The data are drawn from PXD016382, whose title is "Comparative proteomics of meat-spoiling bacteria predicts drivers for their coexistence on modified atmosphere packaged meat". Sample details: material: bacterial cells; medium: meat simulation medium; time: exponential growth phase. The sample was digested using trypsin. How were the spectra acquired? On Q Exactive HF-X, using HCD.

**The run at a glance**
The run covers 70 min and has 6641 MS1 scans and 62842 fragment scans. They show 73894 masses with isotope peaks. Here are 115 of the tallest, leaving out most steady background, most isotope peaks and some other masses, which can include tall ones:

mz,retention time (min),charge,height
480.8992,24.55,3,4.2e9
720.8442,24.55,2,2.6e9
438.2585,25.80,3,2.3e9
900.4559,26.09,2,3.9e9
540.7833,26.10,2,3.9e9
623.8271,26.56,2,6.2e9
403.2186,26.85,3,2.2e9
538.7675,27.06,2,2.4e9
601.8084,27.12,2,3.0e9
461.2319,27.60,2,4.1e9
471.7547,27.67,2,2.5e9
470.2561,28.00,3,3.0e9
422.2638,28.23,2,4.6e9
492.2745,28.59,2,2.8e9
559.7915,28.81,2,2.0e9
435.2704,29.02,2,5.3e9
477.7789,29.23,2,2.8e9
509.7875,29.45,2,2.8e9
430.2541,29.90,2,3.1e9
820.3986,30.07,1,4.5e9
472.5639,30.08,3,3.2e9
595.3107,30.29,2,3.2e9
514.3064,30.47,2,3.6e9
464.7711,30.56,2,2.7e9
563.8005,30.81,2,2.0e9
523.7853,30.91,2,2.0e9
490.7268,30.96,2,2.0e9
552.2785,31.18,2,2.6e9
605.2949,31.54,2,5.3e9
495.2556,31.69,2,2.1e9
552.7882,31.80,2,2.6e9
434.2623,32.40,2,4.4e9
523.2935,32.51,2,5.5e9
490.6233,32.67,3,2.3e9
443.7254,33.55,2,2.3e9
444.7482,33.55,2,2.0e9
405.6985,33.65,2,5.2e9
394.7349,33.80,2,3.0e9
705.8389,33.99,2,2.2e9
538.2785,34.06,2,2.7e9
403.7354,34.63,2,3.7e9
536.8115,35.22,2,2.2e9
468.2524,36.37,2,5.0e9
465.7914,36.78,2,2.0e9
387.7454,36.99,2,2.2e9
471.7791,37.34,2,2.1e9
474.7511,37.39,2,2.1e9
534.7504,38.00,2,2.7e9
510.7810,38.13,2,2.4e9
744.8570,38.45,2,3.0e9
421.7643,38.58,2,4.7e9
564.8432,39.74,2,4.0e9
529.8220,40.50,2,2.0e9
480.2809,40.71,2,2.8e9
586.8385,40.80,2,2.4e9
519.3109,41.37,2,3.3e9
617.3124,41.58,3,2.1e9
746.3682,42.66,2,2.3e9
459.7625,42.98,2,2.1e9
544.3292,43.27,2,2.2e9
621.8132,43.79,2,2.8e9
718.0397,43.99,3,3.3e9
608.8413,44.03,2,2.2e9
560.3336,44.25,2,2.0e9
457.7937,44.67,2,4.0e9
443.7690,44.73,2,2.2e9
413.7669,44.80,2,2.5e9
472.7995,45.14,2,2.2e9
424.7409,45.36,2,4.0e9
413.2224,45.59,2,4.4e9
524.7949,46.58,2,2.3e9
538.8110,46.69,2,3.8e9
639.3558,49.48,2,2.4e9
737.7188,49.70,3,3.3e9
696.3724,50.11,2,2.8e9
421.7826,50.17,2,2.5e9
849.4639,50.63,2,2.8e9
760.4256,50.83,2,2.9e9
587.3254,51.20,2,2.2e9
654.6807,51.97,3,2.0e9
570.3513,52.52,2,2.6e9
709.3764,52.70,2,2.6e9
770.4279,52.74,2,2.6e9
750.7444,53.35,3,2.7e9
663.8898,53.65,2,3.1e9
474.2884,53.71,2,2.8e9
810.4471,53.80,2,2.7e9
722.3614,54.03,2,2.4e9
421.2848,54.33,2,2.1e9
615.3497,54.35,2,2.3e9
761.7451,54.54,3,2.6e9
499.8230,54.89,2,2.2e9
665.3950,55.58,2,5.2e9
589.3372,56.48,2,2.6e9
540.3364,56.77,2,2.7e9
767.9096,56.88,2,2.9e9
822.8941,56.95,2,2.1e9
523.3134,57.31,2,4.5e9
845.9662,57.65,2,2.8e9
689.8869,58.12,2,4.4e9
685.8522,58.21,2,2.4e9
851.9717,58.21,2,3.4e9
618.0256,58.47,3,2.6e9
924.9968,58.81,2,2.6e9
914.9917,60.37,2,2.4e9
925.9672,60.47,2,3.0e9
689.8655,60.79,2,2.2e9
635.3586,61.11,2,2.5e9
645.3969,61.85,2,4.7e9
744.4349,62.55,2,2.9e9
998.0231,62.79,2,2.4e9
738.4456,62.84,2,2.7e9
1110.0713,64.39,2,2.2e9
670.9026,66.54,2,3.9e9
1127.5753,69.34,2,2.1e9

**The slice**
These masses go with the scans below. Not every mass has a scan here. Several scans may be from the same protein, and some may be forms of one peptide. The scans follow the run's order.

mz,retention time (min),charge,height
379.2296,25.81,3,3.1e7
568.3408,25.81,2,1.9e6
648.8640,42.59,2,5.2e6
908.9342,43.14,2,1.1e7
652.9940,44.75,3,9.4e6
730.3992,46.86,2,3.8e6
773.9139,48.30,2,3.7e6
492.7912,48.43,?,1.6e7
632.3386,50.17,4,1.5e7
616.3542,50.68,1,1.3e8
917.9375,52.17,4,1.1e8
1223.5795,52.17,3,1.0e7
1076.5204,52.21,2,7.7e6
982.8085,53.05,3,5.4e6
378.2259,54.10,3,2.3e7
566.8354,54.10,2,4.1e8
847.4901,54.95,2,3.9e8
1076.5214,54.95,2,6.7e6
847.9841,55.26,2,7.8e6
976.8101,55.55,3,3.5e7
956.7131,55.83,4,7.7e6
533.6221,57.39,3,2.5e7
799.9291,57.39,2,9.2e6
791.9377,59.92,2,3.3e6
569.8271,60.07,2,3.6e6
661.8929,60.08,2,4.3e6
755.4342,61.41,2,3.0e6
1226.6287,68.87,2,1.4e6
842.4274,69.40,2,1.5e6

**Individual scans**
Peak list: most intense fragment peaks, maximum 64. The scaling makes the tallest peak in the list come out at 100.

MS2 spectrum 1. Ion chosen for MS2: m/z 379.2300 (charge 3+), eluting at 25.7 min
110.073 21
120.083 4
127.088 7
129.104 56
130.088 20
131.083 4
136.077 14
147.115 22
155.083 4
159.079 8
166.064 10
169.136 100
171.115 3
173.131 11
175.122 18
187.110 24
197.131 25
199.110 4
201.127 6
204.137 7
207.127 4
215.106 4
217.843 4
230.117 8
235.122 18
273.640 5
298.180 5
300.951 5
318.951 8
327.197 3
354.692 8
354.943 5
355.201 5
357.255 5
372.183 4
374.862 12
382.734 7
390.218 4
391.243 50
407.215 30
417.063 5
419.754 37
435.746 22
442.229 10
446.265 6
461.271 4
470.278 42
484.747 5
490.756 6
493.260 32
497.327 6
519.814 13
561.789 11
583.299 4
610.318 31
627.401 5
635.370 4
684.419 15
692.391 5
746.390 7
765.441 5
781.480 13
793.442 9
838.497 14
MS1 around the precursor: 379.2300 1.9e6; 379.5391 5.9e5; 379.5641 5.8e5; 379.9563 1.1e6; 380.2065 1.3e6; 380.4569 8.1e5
Interpretation: PVTGPGNRPLK [99%]
Ion assignments:
127.09: int. GP-CO
129.10: y1-H2O
130.09: y1-NH3
131.08: int. TG-CO
147.12: y1
155.08: int. GP
159.08: int. TG
169.14: a2
173.13: int. VT-CO
197.13: b2
201.13: int. VT
298.18: b3
355.20: b4
357.26: y3
382.73: y7-NH3^2
390.22: b8^2
391.24: y7^2
419.75: y8^2
461.27: y9-H2O^2
470.28: y9^2
519.81: y10^2
627.40: y5
635.37: int. PGNRPL
684.42: y6
781.48: y7
838.50: y8

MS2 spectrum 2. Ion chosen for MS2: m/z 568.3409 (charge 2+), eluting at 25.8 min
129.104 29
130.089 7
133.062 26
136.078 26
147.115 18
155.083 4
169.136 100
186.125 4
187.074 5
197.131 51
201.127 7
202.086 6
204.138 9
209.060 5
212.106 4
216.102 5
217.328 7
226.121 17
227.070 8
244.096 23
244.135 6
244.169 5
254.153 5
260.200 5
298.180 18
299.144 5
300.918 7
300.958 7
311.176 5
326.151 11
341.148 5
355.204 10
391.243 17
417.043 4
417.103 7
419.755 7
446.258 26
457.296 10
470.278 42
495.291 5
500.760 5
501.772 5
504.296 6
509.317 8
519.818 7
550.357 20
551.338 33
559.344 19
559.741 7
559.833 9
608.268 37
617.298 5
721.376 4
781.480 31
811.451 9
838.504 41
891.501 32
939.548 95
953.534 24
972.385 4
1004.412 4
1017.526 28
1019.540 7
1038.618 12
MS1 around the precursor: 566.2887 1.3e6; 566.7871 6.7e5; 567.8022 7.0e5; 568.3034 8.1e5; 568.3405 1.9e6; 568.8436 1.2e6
Same neutral mass as scan 1, in a different charge state and at about the same time. Shared peaks include scan 1's b4, y1, y7, y7^2, y8, y8^2, y9^2 and y10^2.
Interpretation: PVTGPGNRPLK [99%]
Ion assignments:
129.10: y1-H2O
130.09: y1-NH3
147.12: y1
155.08: int. GP
169.14: a2
197.13: b2
201.13: int. VT
212.11: int. GPG
260.20: y2
298.18: b3
326.15: int. GPGN
355.20: b4
391.24: y7^2
419.76: y8^2
470.28: y9^2
495.29: b10^2
519.82: y10^2
559.83: precursor-NH3^2
781.48: y7
838.50: y8
939.55: y9
1038.62: y10

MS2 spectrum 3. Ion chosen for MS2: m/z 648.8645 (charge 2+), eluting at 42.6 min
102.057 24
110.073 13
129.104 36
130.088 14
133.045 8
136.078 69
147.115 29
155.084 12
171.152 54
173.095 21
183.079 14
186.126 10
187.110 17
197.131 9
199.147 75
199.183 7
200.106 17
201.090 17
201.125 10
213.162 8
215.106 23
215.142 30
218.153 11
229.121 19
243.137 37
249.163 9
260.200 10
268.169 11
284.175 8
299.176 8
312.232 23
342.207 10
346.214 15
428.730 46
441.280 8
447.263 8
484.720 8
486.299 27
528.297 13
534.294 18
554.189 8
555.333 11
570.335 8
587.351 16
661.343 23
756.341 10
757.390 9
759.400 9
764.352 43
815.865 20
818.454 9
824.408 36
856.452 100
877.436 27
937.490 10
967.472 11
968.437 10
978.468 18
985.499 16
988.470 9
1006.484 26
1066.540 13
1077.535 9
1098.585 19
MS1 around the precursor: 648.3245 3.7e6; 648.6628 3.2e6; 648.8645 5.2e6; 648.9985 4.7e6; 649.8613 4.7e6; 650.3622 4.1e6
Interpretation: VVIEPGDTPLEK [98%]
Ion assignments:
102.06: immonium E
129.10: y1-H2O
130.09: y1-NH3
147.12: y1
171.15: a2
199.15: b2
312.23: b3
342.21: int. VIE
428.73: y8^2
441.28: b4
486.30: y4
587.35: y5
759.40: y7
856.45: y8
985.50: y9
1098.59: y10

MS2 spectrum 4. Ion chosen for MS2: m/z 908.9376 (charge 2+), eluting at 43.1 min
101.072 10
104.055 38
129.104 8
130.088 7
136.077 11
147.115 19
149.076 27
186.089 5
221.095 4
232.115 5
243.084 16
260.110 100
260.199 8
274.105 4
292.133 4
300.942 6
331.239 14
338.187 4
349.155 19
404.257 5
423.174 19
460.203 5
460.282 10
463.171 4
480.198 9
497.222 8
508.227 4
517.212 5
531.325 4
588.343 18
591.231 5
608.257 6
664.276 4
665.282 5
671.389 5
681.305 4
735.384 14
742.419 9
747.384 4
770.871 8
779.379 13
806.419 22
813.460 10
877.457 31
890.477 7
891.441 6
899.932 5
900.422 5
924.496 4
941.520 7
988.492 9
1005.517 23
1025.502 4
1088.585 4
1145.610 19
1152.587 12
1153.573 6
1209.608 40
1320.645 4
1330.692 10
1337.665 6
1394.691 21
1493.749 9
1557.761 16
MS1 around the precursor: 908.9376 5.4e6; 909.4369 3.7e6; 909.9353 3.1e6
Interpretation: MQYGQGFQAAM[Oxidation]GAEAIK [99%]
Ion assignments:
101.07: immonium Q
104.06: immonium M
129.10: y1-H2O
130.09: y1-NH3
136.08: immonium Y
147.12: y1
186.09: int. GQ
221.10: int. YG
232.12: a2
243.08: b2-NH3
260.11: b2
260.20: y2
292.13: int. QY
331.24: y3
349.16: int. QYG
423.17: b3
460.28: y4
463.17: b4-NH3
480.20: b4
531.33: y5
588.34: y6
591.23: b5-NH3
608.26: b5
665.28: b6
735.38: y7
742.42: y8-CH4SO
747.38: y15-CH4SO^2
770.87: y15-NH3^2
779.38: y15^2
806.42: y8
813.46: y9-CH4SO
877.46: y9
899.93: precursor-H2O^2
900.42: precursor-NH3^2
941.52: y10-CH4SO
988.49: y10-NH3
1005.52: y10
1088.59: y11-CH4SO
1145.61: y12-CH4SO
1152.59: y11
1209.61: y12
1320.65: y13-NH3
1330.69: y14-CH4SO
1337.67: y13
1394.69: y14
1493.75: y15-CH4SO
1557.76: y15

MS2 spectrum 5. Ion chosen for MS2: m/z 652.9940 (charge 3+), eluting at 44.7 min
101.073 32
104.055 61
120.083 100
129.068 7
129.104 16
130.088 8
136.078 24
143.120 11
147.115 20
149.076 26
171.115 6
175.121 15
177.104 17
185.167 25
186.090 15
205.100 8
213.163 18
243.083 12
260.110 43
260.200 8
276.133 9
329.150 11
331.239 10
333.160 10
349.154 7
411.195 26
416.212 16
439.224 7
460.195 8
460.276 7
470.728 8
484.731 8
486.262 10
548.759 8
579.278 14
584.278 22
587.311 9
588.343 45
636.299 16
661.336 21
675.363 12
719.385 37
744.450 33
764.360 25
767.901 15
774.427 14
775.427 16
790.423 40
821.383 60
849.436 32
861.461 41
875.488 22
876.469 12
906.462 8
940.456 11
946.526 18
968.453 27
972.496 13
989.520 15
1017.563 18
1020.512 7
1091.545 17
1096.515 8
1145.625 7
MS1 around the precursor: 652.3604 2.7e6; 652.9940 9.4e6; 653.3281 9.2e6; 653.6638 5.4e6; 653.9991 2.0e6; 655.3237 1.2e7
Against scan 4, the neutral mass is about 140.10 Da heavier. Recurring here: scan 4's y1, y2, y3 and y6.
Interpretation: RMQYGQGFQAAMGAEAIK [99%]
Ion assignments:
101.07: immonium Q
104.06: immonium M
120.08: immonium F
129.07: int. GA
129.10: y1-H2O
130.09: y1-NH3
136.08: immonium Y
147.12: y1
177.10: int. GF-CO
186.09: int. GQ
205.10: int. GF
260.11: int. MQ
260.20: y2
329.15: int. GAEA
331.24: y3
333.16: int. QGF
349.15: int. QYG
411.20: b7^2
416.21: b3
484.73: b8^2
486.26: y10-H2O^2
548.76: b9^2
579.28: b4
584.28: b10^2
588.34: y6
636.30: b5
661.34: y13^2
719.39: y7
764.36: b6
790.42: y8
821.38: b7
861.46: y9
940.46: a8
968.45: b8
972.50: y10-NH3
989.52: y10
1096.52: b9

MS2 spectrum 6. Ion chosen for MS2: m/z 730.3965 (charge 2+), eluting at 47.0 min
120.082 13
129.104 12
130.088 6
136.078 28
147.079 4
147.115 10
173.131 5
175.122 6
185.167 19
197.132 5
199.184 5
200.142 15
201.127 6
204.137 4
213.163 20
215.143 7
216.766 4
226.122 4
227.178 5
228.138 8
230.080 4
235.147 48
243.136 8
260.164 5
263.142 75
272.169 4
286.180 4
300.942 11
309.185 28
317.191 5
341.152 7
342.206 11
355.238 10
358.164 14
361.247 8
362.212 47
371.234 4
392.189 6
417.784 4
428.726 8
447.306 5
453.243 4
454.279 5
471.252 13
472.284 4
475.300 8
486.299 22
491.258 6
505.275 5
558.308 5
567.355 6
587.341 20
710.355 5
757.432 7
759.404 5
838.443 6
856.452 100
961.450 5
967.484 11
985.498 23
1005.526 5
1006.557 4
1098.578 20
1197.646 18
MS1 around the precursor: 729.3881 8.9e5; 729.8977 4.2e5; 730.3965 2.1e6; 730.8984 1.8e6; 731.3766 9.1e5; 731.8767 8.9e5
Compared with scan 3, the neutral mass is about 163.06 Da heavier. Recurring here: that scan's y1, y4, y5, y7, y8, y8^2, y9 and y10. Moved by the same mass: that scan's b2 to 362.21 (b3 here), b3 to 475.30 (b4 here).
Interpretation: YVVIEPGDTPLEK [99%]
Ion assignments:
129.10: y1-H2O
130.09: y1-NH3
136.08: immonium Y
147.12: y1
185.17: int. VI-CO
213.16: int. VI
215.14: int. IE-CO
235.15: a2
243.14: int. IE
263.14: b2
342.21: int. VIE
362.21: b3
371.23: y3-H2O
428.73: y8^2
475.30: b4
486.30: y4
587.34: y5
759.40: y7
838.44: y8-H2O
856.45: y8
967.48: y9-H2O
985.50: y9
1098.58: y10
1197.65: y11

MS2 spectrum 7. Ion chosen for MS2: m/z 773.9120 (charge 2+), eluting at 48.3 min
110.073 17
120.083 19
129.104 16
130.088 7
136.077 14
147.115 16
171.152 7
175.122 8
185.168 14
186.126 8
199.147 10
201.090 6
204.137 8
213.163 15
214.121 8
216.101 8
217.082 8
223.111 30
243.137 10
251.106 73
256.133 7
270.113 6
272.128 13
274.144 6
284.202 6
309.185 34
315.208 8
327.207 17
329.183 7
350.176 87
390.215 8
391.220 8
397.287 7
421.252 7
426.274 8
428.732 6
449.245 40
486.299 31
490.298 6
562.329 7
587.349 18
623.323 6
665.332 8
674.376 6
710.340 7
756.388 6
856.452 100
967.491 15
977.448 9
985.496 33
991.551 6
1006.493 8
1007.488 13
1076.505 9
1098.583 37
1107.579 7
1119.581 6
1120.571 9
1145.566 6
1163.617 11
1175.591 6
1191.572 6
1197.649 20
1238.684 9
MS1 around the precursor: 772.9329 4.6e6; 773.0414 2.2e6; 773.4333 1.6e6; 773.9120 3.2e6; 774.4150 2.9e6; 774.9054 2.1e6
Relative to scan 6, the neutral mass is about 87.03 Da heavier. Recurring here: scan 6's y1, y4, y5, y8, y8^2, y9, y10 and y11. Moved by the same mass: that scan's b2 to 350.18 (b3 here), b3 to 449.25 (b4 here), b4 to 562.33 (b5 here).
Interpretation: SYVVIEPGDTPLEK [99%]
Ion assignments:
129.10: y1-H2O
130.09: y1-NH3
136.08: immonium Y
147.12: y1
171.15: int. VV-CO
185.17: int. VI-CO
199.15: int. VV
213.16: int. VI
217.08: int. DT
223.11: a2
243.14: int. IE
251.11: b2
270.11: int. PGD
350.18: b3
421.25: a4
428.73: y8^2
449.25: b4
486.30: y4
562.33: b5
587.35: y5
856.45: y8
967.49: y9-H2O
985.50: y9
1098.58: y10
1197.65: y11

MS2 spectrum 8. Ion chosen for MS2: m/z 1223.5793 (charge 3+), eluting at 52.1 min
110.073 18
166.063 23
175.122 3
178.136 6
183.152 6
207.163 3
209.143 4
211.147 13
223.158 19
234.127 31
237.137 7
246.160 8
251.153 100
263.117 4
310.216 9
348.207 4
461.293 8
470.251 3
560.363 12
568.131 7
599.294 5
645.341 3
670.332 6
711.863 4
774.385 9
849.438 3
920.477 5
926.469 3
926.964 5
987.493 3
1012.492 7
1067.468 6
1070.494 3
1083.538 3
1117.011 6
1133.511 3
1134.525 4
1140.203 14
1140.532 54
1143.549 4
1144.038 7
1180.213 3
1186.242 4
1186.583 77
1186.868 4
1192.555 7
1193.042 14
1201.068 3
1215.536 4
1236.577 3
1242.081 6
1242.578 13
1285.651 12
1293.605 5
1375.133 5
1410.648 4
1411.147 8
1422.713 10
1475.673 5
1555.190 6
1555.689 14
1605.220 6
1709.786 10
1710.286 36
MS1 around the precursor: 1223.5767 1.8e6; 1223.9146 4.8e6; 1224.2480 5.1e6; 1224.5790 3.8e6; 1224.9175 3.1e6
Interpretation: LHPLVC[Carbamidomethyl]EAYNADFDGDQMAVHVPLSDEAQAEAR [99%]
Ion assignments:
110.07: immonium H
175.12: y1
183.15: int. PL-CO
209.14: int. VH-CO
211.15: int. PL
223.16: a2
237.14: int. VH
246.16: y2
251.15: b2
310.22: int. PLV
348.21: b3
461.29: b4
470.25: int. PLVC[Carbamidomethyl]
560.36: b5
599.29: b10^2
645.34: y6
670.33: int. PLVC[Carbamidomethyl]EA
711.86: y13^2
774.39: y7
849.44: b7
920.48: b8
926.47: y17^2
926.96: y17^2+i
1012.49: y19^2
1083.54: b9
1134.53: y21-H2O^2
1140.20: y31^3
1140.53: y31^3+i
1143.55: y21^2
1186.58: y11
1192.56: b21^2
1201.07: y22^2
1236.58: y23^2
1242.08: b22^2
1242.58: b22^2+i
1285.65: y12
1293.61: y24^2
1375.13: y25^2
1410.65: y26^2
1411.15: y26^2+i
1422.71: y13
1555.19: y28^2
1555.69: y28^2+i
1709.79: y31^2
1710.29: y31^2+i

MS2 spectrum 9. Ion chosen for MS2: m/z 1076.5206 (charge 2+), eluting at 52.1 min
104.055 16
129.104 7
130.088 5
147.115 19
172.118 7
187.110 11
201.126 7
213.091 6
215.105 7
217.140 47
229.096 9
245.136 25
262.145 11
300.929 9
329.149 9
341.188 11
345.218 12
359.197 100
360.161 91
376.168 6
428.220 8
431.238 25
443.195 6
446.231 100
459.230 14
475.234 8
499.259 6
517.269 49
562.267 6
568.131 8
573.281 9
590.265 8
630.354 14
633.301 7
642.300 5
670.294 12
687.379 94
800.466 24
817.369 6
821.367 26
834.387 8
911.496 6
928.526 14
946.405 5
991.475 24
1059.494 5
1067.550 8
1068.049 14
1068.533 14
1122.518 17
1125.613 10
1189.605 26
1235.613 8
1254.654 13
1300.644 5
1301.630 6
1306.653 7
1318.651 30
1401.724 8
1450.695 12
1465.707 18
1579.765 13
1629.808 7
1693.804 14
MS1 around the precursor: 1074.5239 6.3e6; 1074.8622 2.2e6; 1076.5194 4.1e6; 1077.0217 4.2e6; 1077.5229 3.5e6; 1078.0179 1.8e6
Interpretation: MIDVNNFENM[Oxidation]QIGLASPDK [99%]
Ion assignments:
104.06: immonium M
129.10: y1-H2O
130.09: y1-NH3
147.12: y1
187.11: int. DV-CO
213.09: int. PD
215.11: int. DV
217.14: a2
229.10: int. NN
245.14: b2
262.15: y2
329.15: int. DVN
341.19: y3-H2O
359.20: y3
360.16: b3
376.17: int. NNF
428.22: y4-H2O
431.24: a4
443.20: int. DVNN
446.23: y4
459.23: b4
475.23: int. VNNF
499.26: y5-H2O
517.27: y5
573.28: b5
630.35: y6
670.29: b6-NH3
687.38: y7
800.47: y8
817.37: b7-NH3
834.39: b7
911.50: y9-NH3
928.53: y9
946.41: b8-NH3
1125.61: y11-CH4SO
1189.61: y11
1254.65: y12-CH4SO
1300.64: y12-H2O
1301.63: y12-NH3
1318.65: y12
1401.72: y13-CH4SO
1465.71: y13
1579.77: y14
1629.81: y15-CH4SO
1693.80: y15

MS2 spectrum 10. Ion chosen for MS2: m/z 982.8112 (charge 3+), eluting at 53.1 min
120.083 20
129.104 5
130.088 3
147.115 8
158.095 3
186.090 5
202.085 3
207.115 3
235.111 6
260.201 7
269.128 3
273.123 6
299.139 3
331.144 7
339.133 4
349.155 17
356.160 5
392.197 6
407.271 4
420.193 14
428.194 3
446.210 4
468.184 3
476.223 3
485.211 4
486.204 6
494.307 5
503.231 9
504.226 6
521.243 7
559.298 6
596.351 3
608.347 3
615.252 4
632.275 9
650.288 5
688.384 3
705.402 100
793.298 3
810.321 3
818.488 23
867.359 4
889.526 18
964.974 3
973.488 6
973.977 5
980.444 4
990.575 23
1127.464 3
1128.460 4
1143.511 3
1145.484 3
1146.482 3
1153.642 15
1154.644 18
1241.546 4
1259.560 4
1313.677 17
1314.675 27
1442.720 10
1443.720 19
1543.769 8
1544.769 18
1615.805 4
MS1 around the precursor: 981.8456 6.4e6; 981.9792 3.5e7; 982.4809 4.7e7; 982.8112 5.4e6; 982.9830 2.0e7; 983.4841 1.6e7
Interpretation: DGKPVVTPSQDMVLGNYYLTM[Oxidation]EEEGR with an M+2 precursor [55%]
Ion assignments:
158.10: y1-NH3
596.35: b6
867.36: y7
973.98: b18-H2O^2
980.44: y8
1143.51: y9

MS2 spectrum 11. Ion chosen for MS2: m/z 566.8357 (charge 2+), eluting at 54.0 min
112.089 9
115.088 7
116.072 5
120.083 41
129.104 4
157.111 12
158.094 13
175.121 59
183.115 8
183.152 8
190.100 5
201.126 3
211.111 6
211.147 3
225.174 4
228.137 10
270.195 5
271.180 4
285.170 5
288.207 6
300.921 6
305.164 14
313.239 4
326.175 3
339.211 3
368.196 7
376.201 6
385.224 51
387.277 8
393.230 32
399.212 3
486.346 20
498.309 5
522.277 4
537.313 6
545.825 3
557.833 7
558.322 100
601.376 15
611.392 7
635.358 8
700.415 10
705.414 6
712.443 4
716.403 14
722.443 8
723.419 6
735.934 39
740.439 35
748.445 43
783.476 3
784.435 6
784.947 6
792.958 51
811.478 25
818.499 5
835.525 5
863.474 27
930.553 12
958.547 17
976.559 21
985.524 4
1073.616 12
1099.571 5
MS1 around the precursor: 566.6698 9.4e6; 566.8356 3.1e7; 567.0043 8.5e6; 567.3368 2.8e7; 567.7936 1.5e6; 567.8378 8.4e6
Interpretation: RLDILEAFR [99%]
Ion assignments:
112.09: immonium R-NH3
120.08: immonium F
157.11: y1-H2O
158.09: y1-NH3
175.12: y1
270.20: b2
305.16: y2-NH3
368.20: b3-NH3
376.20: y3-NH3
385.22: b3
393.23: y3
498.31: b4
522.28: y4
557.83: precursor-H2O^2
558.32: precursor-NH3^2
611.39: b5
635.36: y5
712.44: a6
723.42: b6-NH3
740.44: b6
748.45: y6
811.48: b7
863.47: y7
930.55: a8
958.55: b8
976.56: y8
Likely also present: INAGRPLIFDDVVIR (3+), giving b2 228.14, y2 288.21, y3 387.28, y4 486.35, y5 601.38, y6 716.40, b7 722.44, b8 835.53

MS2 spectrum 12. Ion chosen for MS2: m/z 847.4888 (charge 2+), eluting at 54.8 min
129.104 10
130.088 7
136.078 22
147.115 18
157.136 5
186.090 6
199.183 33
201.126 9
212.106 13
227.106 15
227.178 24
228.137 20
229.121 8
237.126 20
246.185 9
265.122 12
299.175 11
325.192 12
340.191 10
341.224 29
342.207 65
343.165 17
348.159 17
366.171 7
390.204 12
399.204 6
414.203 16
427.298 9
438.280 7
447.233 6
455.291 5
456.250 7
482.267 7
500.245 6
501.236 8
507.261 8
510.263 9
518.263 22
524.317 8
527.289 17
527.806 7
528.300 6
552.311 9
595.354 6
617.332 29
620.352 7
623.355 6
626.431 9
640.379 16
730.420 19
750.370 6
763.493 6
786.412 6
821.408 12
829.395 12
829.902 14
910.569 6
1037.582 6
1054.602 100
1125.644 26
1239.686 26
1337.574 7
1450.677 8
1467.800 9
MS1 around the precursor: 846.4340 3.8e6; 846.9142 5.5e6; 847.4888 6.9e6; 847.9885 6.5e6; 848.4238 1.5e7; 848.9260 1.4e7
Interpretation: LLDLNAPNIIVQNEK [99%]
Ion assignments:
129.10: y1-H2O
130.09: y1-NH3
147.12: y1
186.09: int. NA
199.18: a2
201.13: int. LD-CO
212.11: int. PN
227.18: b2
228.14: int. LN
229.12: int. LD
299.18: int. LNA
325.19: int. PNI
341.22: int. NII
342.21: b3
343.17: int. DLN
390.20: y3
414.20: int. DLNA
427.30: a4
438.28: int. PNII
455.29: b4
456.25: int. LDLN
501.24: y4-NH3
518.26: y4
527.81: y9^2
552.31: b5-NH3
617.33: y5
620.35: y11^2
623.36: b6-NH3
640.38: b6
730.42: y6
1037.58: y9-NH3
1054.60: y9
1125.64: y10
1239.69: y11
1467.80: y13

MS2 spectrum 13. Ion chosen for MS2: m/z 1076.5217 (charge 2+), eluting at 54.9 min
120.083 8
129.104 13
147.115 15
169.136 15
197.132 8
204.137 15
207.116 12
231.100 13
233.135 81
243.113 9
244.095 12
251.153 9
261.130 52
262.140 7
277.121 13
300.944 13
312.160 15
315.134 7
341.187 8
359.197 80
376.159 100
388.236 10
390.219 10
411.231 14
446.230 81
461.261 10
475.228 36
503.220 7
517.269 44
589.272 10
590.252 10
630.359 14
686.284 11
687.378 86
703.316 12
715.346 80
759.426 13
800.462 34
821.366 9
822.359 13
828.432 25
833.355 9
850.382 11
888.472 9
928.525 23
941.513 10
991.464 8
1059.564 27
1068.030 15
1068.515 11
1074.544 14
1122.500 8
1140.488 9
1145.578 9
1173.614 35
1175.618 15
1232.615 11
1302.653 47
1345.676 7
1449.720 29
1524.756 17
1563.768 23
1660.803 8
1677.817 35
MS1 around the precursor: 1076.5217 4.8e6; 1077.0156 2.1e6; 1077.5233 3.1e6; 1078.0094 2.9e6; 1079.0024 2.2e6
Same precursor as scan 9, but 3 min later. A modification may sit on another residue here, which would move the fragments between the two sites. The peaks in common include that scan's y2, y3, y4, y5, y6, y7, y8 and y9.
Interpretation: M[Oxidation]IDVNNFENMQIGLASPDK [99%]
Ion assignments:
120.08: immonium F
129.10: y1-H2O
147.12: y1
197.13: b2-CH4SO
233.14: a2
244.10: int. EN
261.13: b2
262.14: y2
277.12: int. FE
312.16: b3-CH4SO
341.19: y3-H2O
359.20: y3
376.16: b3
411.23: b4-CH4SO
446.23: y4
475.23: b4
517.27: y5
589.27: b5
630.36: y6
686.28: b6-NH3
687.38: y7
703.32: b6
800.46: y8
833.36: b7-NH3
850.38: b7
928.53: y9
1059.56: y10
1173.61: y11
1302.65: y12
1449.72: y13
1563.77: y14
1677.82: y15

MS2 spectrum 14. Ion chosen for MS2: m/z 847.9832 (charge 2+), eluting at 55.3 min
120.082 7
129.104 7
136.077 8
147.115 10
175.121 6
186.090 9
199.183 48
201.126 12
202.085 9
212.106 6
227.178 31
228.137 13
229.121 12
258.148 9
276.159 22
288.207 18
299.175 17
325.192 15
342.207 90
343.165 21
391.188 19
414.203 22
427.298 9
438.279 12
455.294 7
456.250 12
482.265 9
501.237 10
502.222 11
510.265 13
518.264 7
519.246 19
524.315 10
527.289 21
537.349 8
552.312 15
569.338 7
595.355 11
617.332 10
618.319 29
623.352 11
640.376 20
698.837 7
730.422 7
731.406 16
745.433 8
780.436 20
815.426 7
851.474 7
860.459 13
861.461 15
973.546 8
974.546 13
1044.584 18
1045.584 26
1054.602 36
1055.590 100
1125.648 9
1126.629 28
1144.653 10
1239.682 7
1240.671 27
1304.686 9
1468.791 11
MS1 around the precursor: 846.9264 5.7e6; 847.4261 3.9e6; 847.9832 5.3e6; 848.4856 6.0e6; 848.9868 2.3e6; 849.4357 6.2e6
Against scan 12, the neutral mass is about 0.99 Da heavier. The peaks in common include scan 12's b2, b3, b4, b6 and y1. Moved by the same mass: scan 12's y3 to 391.19, y4 to 519.25, y5 to 618.32, y6 to 731.41, y9 to 1055.59.
Interpretation: LLDLNAPNIIVQN[Deamidated]EK [99%]
Ion assignments:
129.10: y1-H2O
147.12: y1
186.09: int. NA
199.18: a2
201.13: int. LD-CO
212.11: int. PN
227.18: b2
228.14: int. LN
229.12: int. LD
258.15: y2-H2O
276.16: y2
299.18: int. LNA
325.19: int. PNI
342.21: b3
343.17: int. DLN
391.19: y3
414.20: int. DLNA
427.30: a4
438.28: int. PNII
455.29: b4
456.25: int. LDLN
501.24: y4-H2O
502.22: y4-NH3
519.25: y4
537.35: int. PNIIV
552.31: b5-NH3
569.34: b5
618.32: y5
623.35: b6-NH3
640.38: b6
731.41: y6
851.47: b8
1055.59: y9
1126.63: y10
1240.67: y11
1468.79: y13

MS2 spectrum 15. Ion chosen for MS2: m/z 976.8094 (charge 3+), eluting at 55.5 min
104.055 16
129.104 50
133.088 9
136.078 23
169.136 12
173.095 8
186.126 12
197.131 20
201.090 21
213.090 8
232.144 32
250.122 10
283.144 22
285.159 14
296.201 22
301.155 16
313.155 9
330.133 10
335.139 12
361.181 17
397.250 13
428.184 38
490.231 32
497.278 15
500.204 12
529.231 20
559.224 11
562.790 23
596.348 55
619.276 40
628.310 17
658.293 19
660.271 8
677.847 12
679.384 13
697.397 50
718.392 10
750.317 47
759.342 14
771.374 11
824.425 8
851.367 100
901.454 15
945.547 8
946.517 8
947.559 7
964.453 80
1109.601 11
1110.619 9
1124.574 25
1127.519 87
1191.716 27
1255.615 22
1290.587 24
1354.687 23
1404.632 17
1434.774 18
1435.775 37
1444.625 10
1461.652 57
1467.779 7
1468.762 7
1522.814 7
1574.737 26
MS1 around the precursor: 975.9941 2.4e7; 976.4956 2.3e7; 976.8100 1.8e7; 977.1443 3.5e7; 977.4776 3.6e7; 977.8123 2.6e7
Interpretation: DGKPVVTPSQDMVLGNYYLTMEEEGR [99%]
Ion assignments:
104.06: immonium M
136.08: immonium Y
169.14: int. PV-CO
186.13: int. GK
197.13: int. PV
232.14: y2
283.14: b3-H2O
285.16: int. LGN
296.20: int. PVV
301.16: b3
313.16: int. PSQ
335.14: int. GNY
397.25: int. PVVT
428.18: int. PSQD
490.23: y4
497.28: b5
559.22: int. PSQDM
562.79: b11^2
596.35: b6
619.28: y5
628.31: b12^2
658.29: int. PSQDMV
677.85: b13^2
679.38: b7-H2O
697.40: b7
750.32: y6
851.37: y7
901.45: b17^2
964.45: y8
1124.57: b11
1127.52: y9
1255.62: b12
1290.59: y10
1354.69: b13
1404.63: y11
1444.63: y12-NH3
1461.65: y12
1467.78: b14
1574.74: y13

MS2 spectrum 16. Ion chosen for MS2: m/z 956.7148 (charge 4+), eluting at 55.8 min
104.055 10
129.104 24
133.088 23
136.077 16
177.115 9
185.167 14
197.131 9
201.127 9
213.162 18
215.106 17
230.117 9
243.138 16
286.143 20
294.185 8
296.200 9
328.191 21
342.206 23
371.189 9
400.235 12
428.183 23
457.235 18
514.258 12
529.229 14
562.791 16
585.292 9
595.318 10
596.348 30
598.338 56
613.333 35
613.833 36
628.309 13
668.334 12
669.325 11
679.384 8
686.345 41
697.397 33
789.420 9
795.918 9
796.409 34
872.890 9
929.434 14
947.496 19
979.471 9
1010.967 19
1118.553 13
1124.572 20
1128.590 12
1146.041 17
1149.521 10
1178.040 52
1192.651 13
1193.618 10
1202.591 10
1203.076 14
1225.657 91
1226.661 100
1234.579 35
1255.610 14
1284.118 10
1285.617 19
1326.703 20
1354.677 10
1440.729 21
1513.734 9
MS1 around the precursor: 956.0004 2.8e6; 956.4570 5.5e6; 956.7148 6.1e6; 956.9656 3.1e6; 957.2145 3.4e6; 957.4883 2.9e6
Interpretation: DGKPVVTPSQDMVLGNYYLTM[Oxidation]EEEGREGEGMVFK with an M+2 precursor [50%]; DGKPVVTPSQDMVLGNYYLTMEEEGREGEGM[Oxidation]VFK with an M+2 precursor [40%]
Localization is not certain.
Ion assignments (top candidate):
104.06: immonium M
129.10: y1-H2O
136.08: immonium Y
197.13: y3^2
286.14: int. TPS
294.19: y2
296.20: int. PVV
428.18: int. PSQD
562.79: b11^2
596.35: b6
628.31: b12^2
679.38: b7-H2O
697.40: b7
872.89: y15^2
929.43: y16^2
1010.97: y17^2
1124.57: b11
1149.52: y19^2
1178.04: y20^2
1234.58: y21^2
1255.61: b12
1284.12: y22^2
1354.68: b13

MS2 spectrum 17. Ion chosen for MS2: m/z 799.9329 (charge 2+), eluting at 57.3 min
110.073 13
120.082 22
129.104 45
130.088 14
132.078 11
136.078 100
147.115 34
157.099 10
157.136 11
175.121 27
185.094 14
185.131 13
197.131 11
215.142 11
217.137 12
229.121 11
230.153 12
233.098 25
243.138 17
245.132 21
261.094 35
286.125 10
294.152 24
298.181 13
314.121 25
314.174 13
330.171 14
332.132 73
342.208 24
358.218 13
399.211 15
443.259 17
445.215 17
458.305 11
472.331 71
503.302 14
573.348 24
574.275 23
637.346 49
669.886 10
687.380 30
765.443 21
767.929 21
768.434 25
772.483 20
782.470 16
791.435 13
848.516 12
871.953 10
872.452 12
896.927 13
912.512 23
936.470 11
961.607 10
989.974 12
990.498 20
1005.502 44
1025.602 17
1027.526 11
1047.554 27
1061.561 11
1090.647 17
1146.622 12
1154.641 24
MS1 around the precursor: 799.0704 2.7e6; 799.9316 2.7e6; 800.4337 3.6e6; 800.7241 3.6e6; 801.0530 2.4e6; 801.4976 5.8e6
Interpretation: EMAIELFKPFVM[Oxidation]K [99%]
Ion assignments:
120.08: immonium F
129.10: y1-H2O
130.09: y1-NH3
147.12: y1
230.15: y2-CH4SO
233.10: a2
261.09: b2
294.15: y2
314.12: b3-H2O
314.17: int. AIE
332.13: b3
445.22: b4
573.35: y5-CH4SO
637.35: y5
669.89: y11^2
765.44: y6
767.93: precursor-CH4SO^2
768.43: precursor-CH4SO^2+i
848.52: y7-CH4SO
912.51: y7
1025.60: y8
1090.65: y9-CH4SO
1154.64: y9

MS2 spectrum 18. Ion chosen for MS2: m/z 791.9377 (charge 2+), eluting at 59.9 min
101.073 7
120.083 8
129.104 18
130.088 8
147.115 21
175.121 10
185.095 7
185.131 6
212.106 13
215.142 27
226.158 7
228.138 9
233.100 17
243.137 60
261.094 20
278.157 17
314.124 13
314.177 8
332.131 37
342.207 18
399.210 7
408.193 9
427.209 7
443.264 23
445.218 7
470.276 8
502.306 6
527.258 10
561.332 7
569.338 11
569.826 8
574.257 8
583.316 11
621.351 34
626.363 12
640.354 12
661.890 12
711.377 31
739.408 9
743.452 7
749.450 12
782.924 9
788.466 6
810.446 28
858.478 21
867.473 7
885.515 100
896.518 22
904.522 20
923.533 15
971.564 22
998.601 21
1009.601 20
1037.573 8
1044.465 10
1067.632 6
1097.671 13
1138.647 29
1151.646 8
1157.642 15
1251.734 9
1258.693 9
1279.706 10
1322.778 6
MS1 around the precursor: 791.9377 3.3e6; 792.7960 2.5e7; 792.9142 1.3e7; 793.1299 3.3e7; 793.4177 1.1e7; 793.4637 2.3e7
Compared with scan 17, the neutral mass is about 15.99 Da lighter. Shared peaks include that scan's b2, b3, b4 and y1. Shifted by that mass: scan 17's y2 to 278.16, y5 to 621.35, y6 to 749.45, y7 to 896.52, y8 to 1009.60.
Interpretation: EMAIELFKPFVMK [90%]
Ion assignments:
120.08: immonium F
129.10: y1-H2O
130.09: y1-NH3
147.12: y1
233.10: a2
261.09: b2
278.16: y2
314.12: b3-H2O
314.18: int. AIE
332.13: b3
427.21: b4-H2O
445.22: b4
569.83: y9^2
574.26: b5
621.35: y5
661.89: y11^2
749.45: y6
782.92: precursor-H2O^2
896.52: y7
1009.60: y8
1138.65: y9
1251.73: y10
1322.78: y11
Likely also present: NPDTWIDQIIVDR (2+), giving y1 175.12, b2 212.11, y4 502.31, y6 743.45, y7 858.48, y8 971.56, y9 1157.64, y10 1258.69

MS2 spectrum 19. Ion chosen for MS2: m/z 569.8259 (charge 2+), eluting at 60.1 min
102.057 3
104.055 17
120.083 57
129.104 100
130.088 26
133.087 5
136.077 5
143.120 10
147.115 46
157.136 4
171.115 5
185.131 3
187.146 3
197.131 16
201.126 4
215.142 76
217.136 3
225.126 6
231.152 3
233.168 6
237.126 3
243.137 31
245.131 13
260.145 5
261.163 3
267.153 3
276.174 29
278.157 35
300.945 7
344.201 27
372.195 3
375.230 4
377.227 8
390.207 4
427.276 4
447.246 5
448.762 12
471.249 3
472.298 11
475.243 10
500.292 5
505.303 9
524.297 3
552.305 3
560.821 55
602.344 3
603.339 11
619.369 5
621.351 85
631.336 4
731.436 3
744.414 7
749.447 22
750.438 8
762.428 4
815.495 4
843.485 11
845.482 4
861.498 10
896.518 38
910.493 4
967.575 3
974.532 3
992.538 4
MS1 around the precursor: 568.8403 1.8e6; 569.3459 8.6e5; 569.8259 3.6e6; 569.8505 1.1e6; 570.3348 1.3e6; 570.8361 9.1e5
Against scan 18, the neutral mass is about 444.22 Da lighter. The peaks in common include scan 18's y1, y2, y5, y6 and y7.
Interpretation: ELFKPFVMK [99%]
Ion assignments:
102.06: a1
104.06: immonium M
120.08: immonium F
129.10: y1-H2O
130.09: y1-NH3
147.12: y1
215.14: a2
217.14: int. PF-CO
225.13: b2-H2O
233.17: int. LF-CO
243.14: b2
245.13: int. PF
260.15: y2-H2O
261.16: int. LF
276.17: int. FK
278.16: y2
344.20: int. PFV
372.20: b3-H2O
375.23: y6^2
377.23: y3
390.21: b3
448.76: y7^2
472.30: int. KPFV
475.24: int. PFVM
500.29: b4-H2O
505.30: y8^2
524.30: y4
560.82: precursor-H2O^2
621.35: y5
744.41: b6-H2O
749.45: y6
762.43: b6
843.49: b7-H2O
861.50: b7
896.52: y7
974.53: b8-H2O
992.54: b8

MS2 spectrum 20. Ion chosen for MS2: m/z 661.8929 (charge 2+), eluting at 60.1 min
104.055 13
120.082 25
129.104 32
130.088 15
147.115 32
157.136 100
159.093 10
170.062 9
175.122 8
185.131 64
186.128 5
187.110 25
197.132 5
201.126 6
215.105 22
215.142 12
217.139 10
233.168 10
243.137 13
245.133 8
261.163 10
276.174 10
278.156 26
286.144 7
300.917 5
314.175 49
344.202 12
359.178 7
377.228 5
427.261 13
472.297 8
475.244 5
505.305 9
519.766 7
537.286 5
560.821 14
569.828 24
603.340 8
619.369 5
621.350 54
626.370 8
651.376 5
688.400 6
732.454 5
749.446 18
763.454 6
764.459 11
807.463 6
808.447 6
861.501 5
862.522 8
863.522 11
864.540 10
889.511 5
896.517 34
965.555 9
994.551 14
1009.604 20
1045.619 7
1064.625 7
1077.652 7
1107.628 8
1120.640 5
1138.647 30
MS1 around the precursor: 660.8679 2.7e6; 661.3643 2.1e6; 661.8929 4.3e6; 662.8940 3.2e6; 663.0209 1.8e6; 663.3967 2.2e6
Against scan 19, the neutral mass is about 184.13 Da heavier. The two peak together, so the shorter may have broken off the longer in the ion source. Shared peaks include scan 19's y1, y2, y3, y5, y6, y7 and y8^2. Moved by the same mass: that scan's b2 to 427.26 (b4 here), b7 to 1045.62 (b9 here).
Interpretation: AIELFKPFVMK [99%]
Ion assignments:
104.06: immonium M
120.08: immonium F
129.10: y1-H2O
130.09: y1-NH3
147.12: y1
157.14: a2
185.13: b2
215.14: int. IE-CO
233.17: int. LF-CO
243.14: int. IE
245.13: int. PF
261.16: int. LF
276.17: int. FK
278.16: y2
314.18: b3
344.20: int. PFV
377.23: y3
427.26: b4
472.30: int. KPFV
475.24: int. PFVM
505.31: y8^2
560.82: y9-H2O^2
569.83: y9^2
621.35: y5
626.37: y10^2
749.45: y6
896.52: y7
1009.60: y8
1045.62: b9
1120.64: y9-H2O
1138.65: y9

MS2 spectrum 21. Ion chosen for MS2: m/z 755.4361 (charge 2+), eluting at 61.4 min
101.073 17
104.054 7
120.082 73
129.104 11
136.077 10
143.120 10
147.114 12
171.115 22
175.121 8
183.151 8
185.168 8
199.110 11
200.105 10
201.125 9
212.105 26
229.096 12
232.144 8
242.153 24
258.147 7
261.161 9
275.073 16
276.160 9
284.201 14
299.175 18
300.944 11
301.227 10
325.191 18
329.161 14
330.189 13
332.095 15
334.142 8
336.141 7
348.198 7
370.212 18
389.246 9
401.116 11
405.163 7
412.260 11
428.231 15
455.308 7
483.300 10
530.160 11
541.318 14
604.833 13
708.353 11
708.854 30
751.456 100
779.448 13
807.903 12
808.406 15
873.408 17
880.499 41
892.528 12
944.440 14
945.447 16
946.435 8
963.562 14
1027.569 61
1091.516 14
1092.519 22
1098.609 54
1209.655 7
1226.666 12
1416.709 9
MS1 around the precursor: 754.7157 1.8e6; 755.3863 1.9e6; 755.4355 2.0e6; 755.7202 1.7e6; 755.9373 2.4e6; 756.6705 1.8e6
Interpretation: LGIQAFEPILVD[Dehydrated]GR [90%]
Ion assignments:
101.07: immonium Q
120.08: immonium F
143.12: a2
171.12: b2
175.12: y1
200.11: int. QA
232.14: y2
242.15: int. IQ
284.20: b3
299.18: int. GIQ
329.16: y3
370.21: int. GIQA
412.26: b4
428.23: y4
483.30: b5
541.32: y5
604.83: y11-H2O^2
751.46: y7
880.50: y8
1027.57: y9
1098.61: y10
1226.67: y11

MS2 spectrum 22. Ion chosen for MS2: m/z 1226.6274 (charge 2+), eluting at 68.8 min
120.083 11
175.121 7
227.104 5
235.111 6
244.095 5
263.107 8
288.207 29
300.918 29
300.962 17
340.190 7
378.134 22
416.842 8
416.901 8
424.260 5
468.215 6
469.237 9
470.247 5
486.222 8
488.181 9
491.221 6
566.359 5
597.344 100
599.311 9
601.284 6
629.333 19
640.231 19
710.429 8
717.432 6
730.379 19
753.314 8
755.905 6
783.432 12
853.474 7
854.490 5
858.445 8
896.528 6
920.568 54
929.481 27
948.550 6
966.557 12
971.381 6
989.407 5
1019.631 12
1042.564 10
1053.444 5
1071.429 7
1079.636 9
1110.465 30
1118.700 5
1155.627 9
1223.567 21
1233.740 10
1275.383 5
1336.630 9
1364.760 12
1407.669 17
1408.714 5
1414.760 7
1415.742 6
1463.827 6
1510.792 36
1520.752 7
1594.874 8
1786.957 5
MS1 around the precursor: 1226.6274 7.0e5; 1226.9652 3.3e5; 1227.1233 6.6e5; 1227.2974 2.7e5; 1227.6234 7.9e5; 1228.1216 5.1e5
Interpretation: NSGNDPSWMVMDVVPIIPPDLR [99%]
Ion assignments:
175.12: y1
288.21: y2
488.18: b5
597.34: y5
710.43: y6
920.57: y8
971.38: b9-H2O
1019.63: y9
1071.43: b10-NH3
1118.70: y10
1233.74: y11
1364.76: y12
1463.83: y13
1594.87: y14

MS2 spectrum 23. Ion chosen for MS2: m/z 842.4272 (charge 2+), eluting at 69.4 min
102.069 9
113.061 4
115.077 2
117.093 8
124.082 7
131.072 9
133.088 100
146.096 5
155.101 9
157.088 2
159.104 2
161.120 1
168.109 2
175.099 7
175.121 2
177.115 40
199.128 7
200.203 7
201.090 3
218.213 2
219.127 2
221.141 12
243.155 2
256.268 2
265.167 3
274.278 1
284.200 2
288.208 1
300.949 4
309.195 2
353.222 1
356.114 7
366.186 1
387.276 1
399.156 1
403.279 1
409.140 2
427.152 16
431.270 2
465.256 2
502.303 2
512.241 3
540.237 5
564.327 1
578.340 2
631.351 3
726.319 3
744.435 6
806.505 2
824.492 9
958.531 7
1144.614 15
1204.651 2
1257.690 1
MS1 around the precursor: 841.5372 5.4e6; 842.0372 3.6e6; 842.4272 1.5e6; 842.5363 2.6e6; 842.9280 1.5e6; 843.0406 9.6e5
Interpretation: [Gln->pyro-Glu]-QDEAIWDVLEDVIR [99%]
Ion assignments:
175.12: y1
288.21: y2
356.11: b3
387.28: y3
399.16: a4
409.14: b4-H2O
427.15: b4
502.30: y4
512.24: a5
540.24: b5
631.35: y5
726.32: b6
744.44: y6
958.53: y8
1144.61: y9
1257.69: y10

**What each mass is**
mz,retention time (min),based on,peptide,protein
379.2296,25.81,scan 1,PVTGPGNRPLK,rpoC
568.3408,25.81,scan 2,PVTGPGNRPLK,rpoC
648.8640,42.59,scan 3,VVIEPGDTPLEK,rpoC
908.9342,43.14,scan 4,MQYGQGFQAAM[Oxidation]GAEAIK,rpoC
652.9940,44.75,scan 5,RMQYGQGFQAAMGAEAIK,rpoC
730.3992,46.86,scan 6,YVVIEPGDTPLEK,rpoC
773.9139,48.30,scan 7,SYVVIEPGDTPLEK,rpoC
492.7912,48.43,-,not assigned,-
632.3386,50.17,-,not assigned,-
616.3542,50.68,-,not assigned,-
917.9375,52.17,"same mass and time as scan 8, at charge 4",LHPLVC[Carbamidomethyl]EAYNADFDGDQMAVHVPLSDEAQAEAR,rpoC
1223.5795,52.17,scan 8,LHPLVC[Carbamidomethyl]EAYNADFDGDQMAVHVPLSDEAQAEAR,rpoC
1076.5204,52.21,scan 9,MIDVNNFENM[Oxidation]QIGLASPDK,rpoC
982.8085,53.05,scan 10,DGKPVVTPSQDMVLGNYYLTM[Oxidation]EEEGR with an M+2 precursor (uncertain),"rpoC, if the peptide is right"
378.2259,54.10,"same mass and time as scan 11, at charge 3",RLDILEAFR,rpoC
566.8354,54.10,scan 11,RLDILEAFR,rpoC
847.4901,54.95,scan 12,LLDLNAPNIIVQNEK,rpoC
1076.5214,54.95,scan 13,M[Oxidation]IDVNNFENMQIGLASPDK,rpoC
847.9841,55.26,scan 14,LLDLNAPNIIVQN[Deamidated]EK,rpoC
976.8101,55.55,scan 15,DGKPVVTPSQDMVLGNYYLTMEEEGR,rpoC
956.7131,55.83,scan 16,DGKPVVTPSQDMVLGNYYLTM[Oxidation]EEEGREGEGMVFK with an M+2 precursor (site uncertain),rpoC
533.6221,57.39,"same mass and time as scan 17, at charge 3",EMAIELFKPFVM[Oxidation]K,rpoC
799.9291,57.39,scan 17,EMAIELFKPFVM[Oxidation]K,rpoC
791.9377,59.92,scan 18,EMAIELFKPFVMK,rpoC
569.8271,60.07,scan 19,ELFKPFVMK,rpoC
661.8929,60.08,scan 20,AIELFKPFVMK,rpoC
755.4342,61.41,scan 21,LGIQAFEPILVD[Dehydrated]GR,rpoC
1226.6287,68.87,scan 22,NSGNDPSWMVMDVVPIIPPDLR,rpoC
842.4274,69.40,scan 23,[Gln->pyro-Glu]-QDEAIWDVLEDVIR,rpoC

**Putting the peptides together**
- Scans 1, 2, 3, 4, 5, 6, 7, 8, 9, 11, 12, 13, 14, 15, 16, 17, 18, 19, 20, 21, 22 and 23: 18 peptides of DNA-directed RNA polymerase subunit beta' (rpoC, A0AAW9JXY1). These scans cover residues 1-19, 133-146, 159-176, 209-239, 271-285, 304-314, 360-372, 393-406, 421-434, 438-470 and 484-517 of its 1215 residues. Scan 10 may belong here too.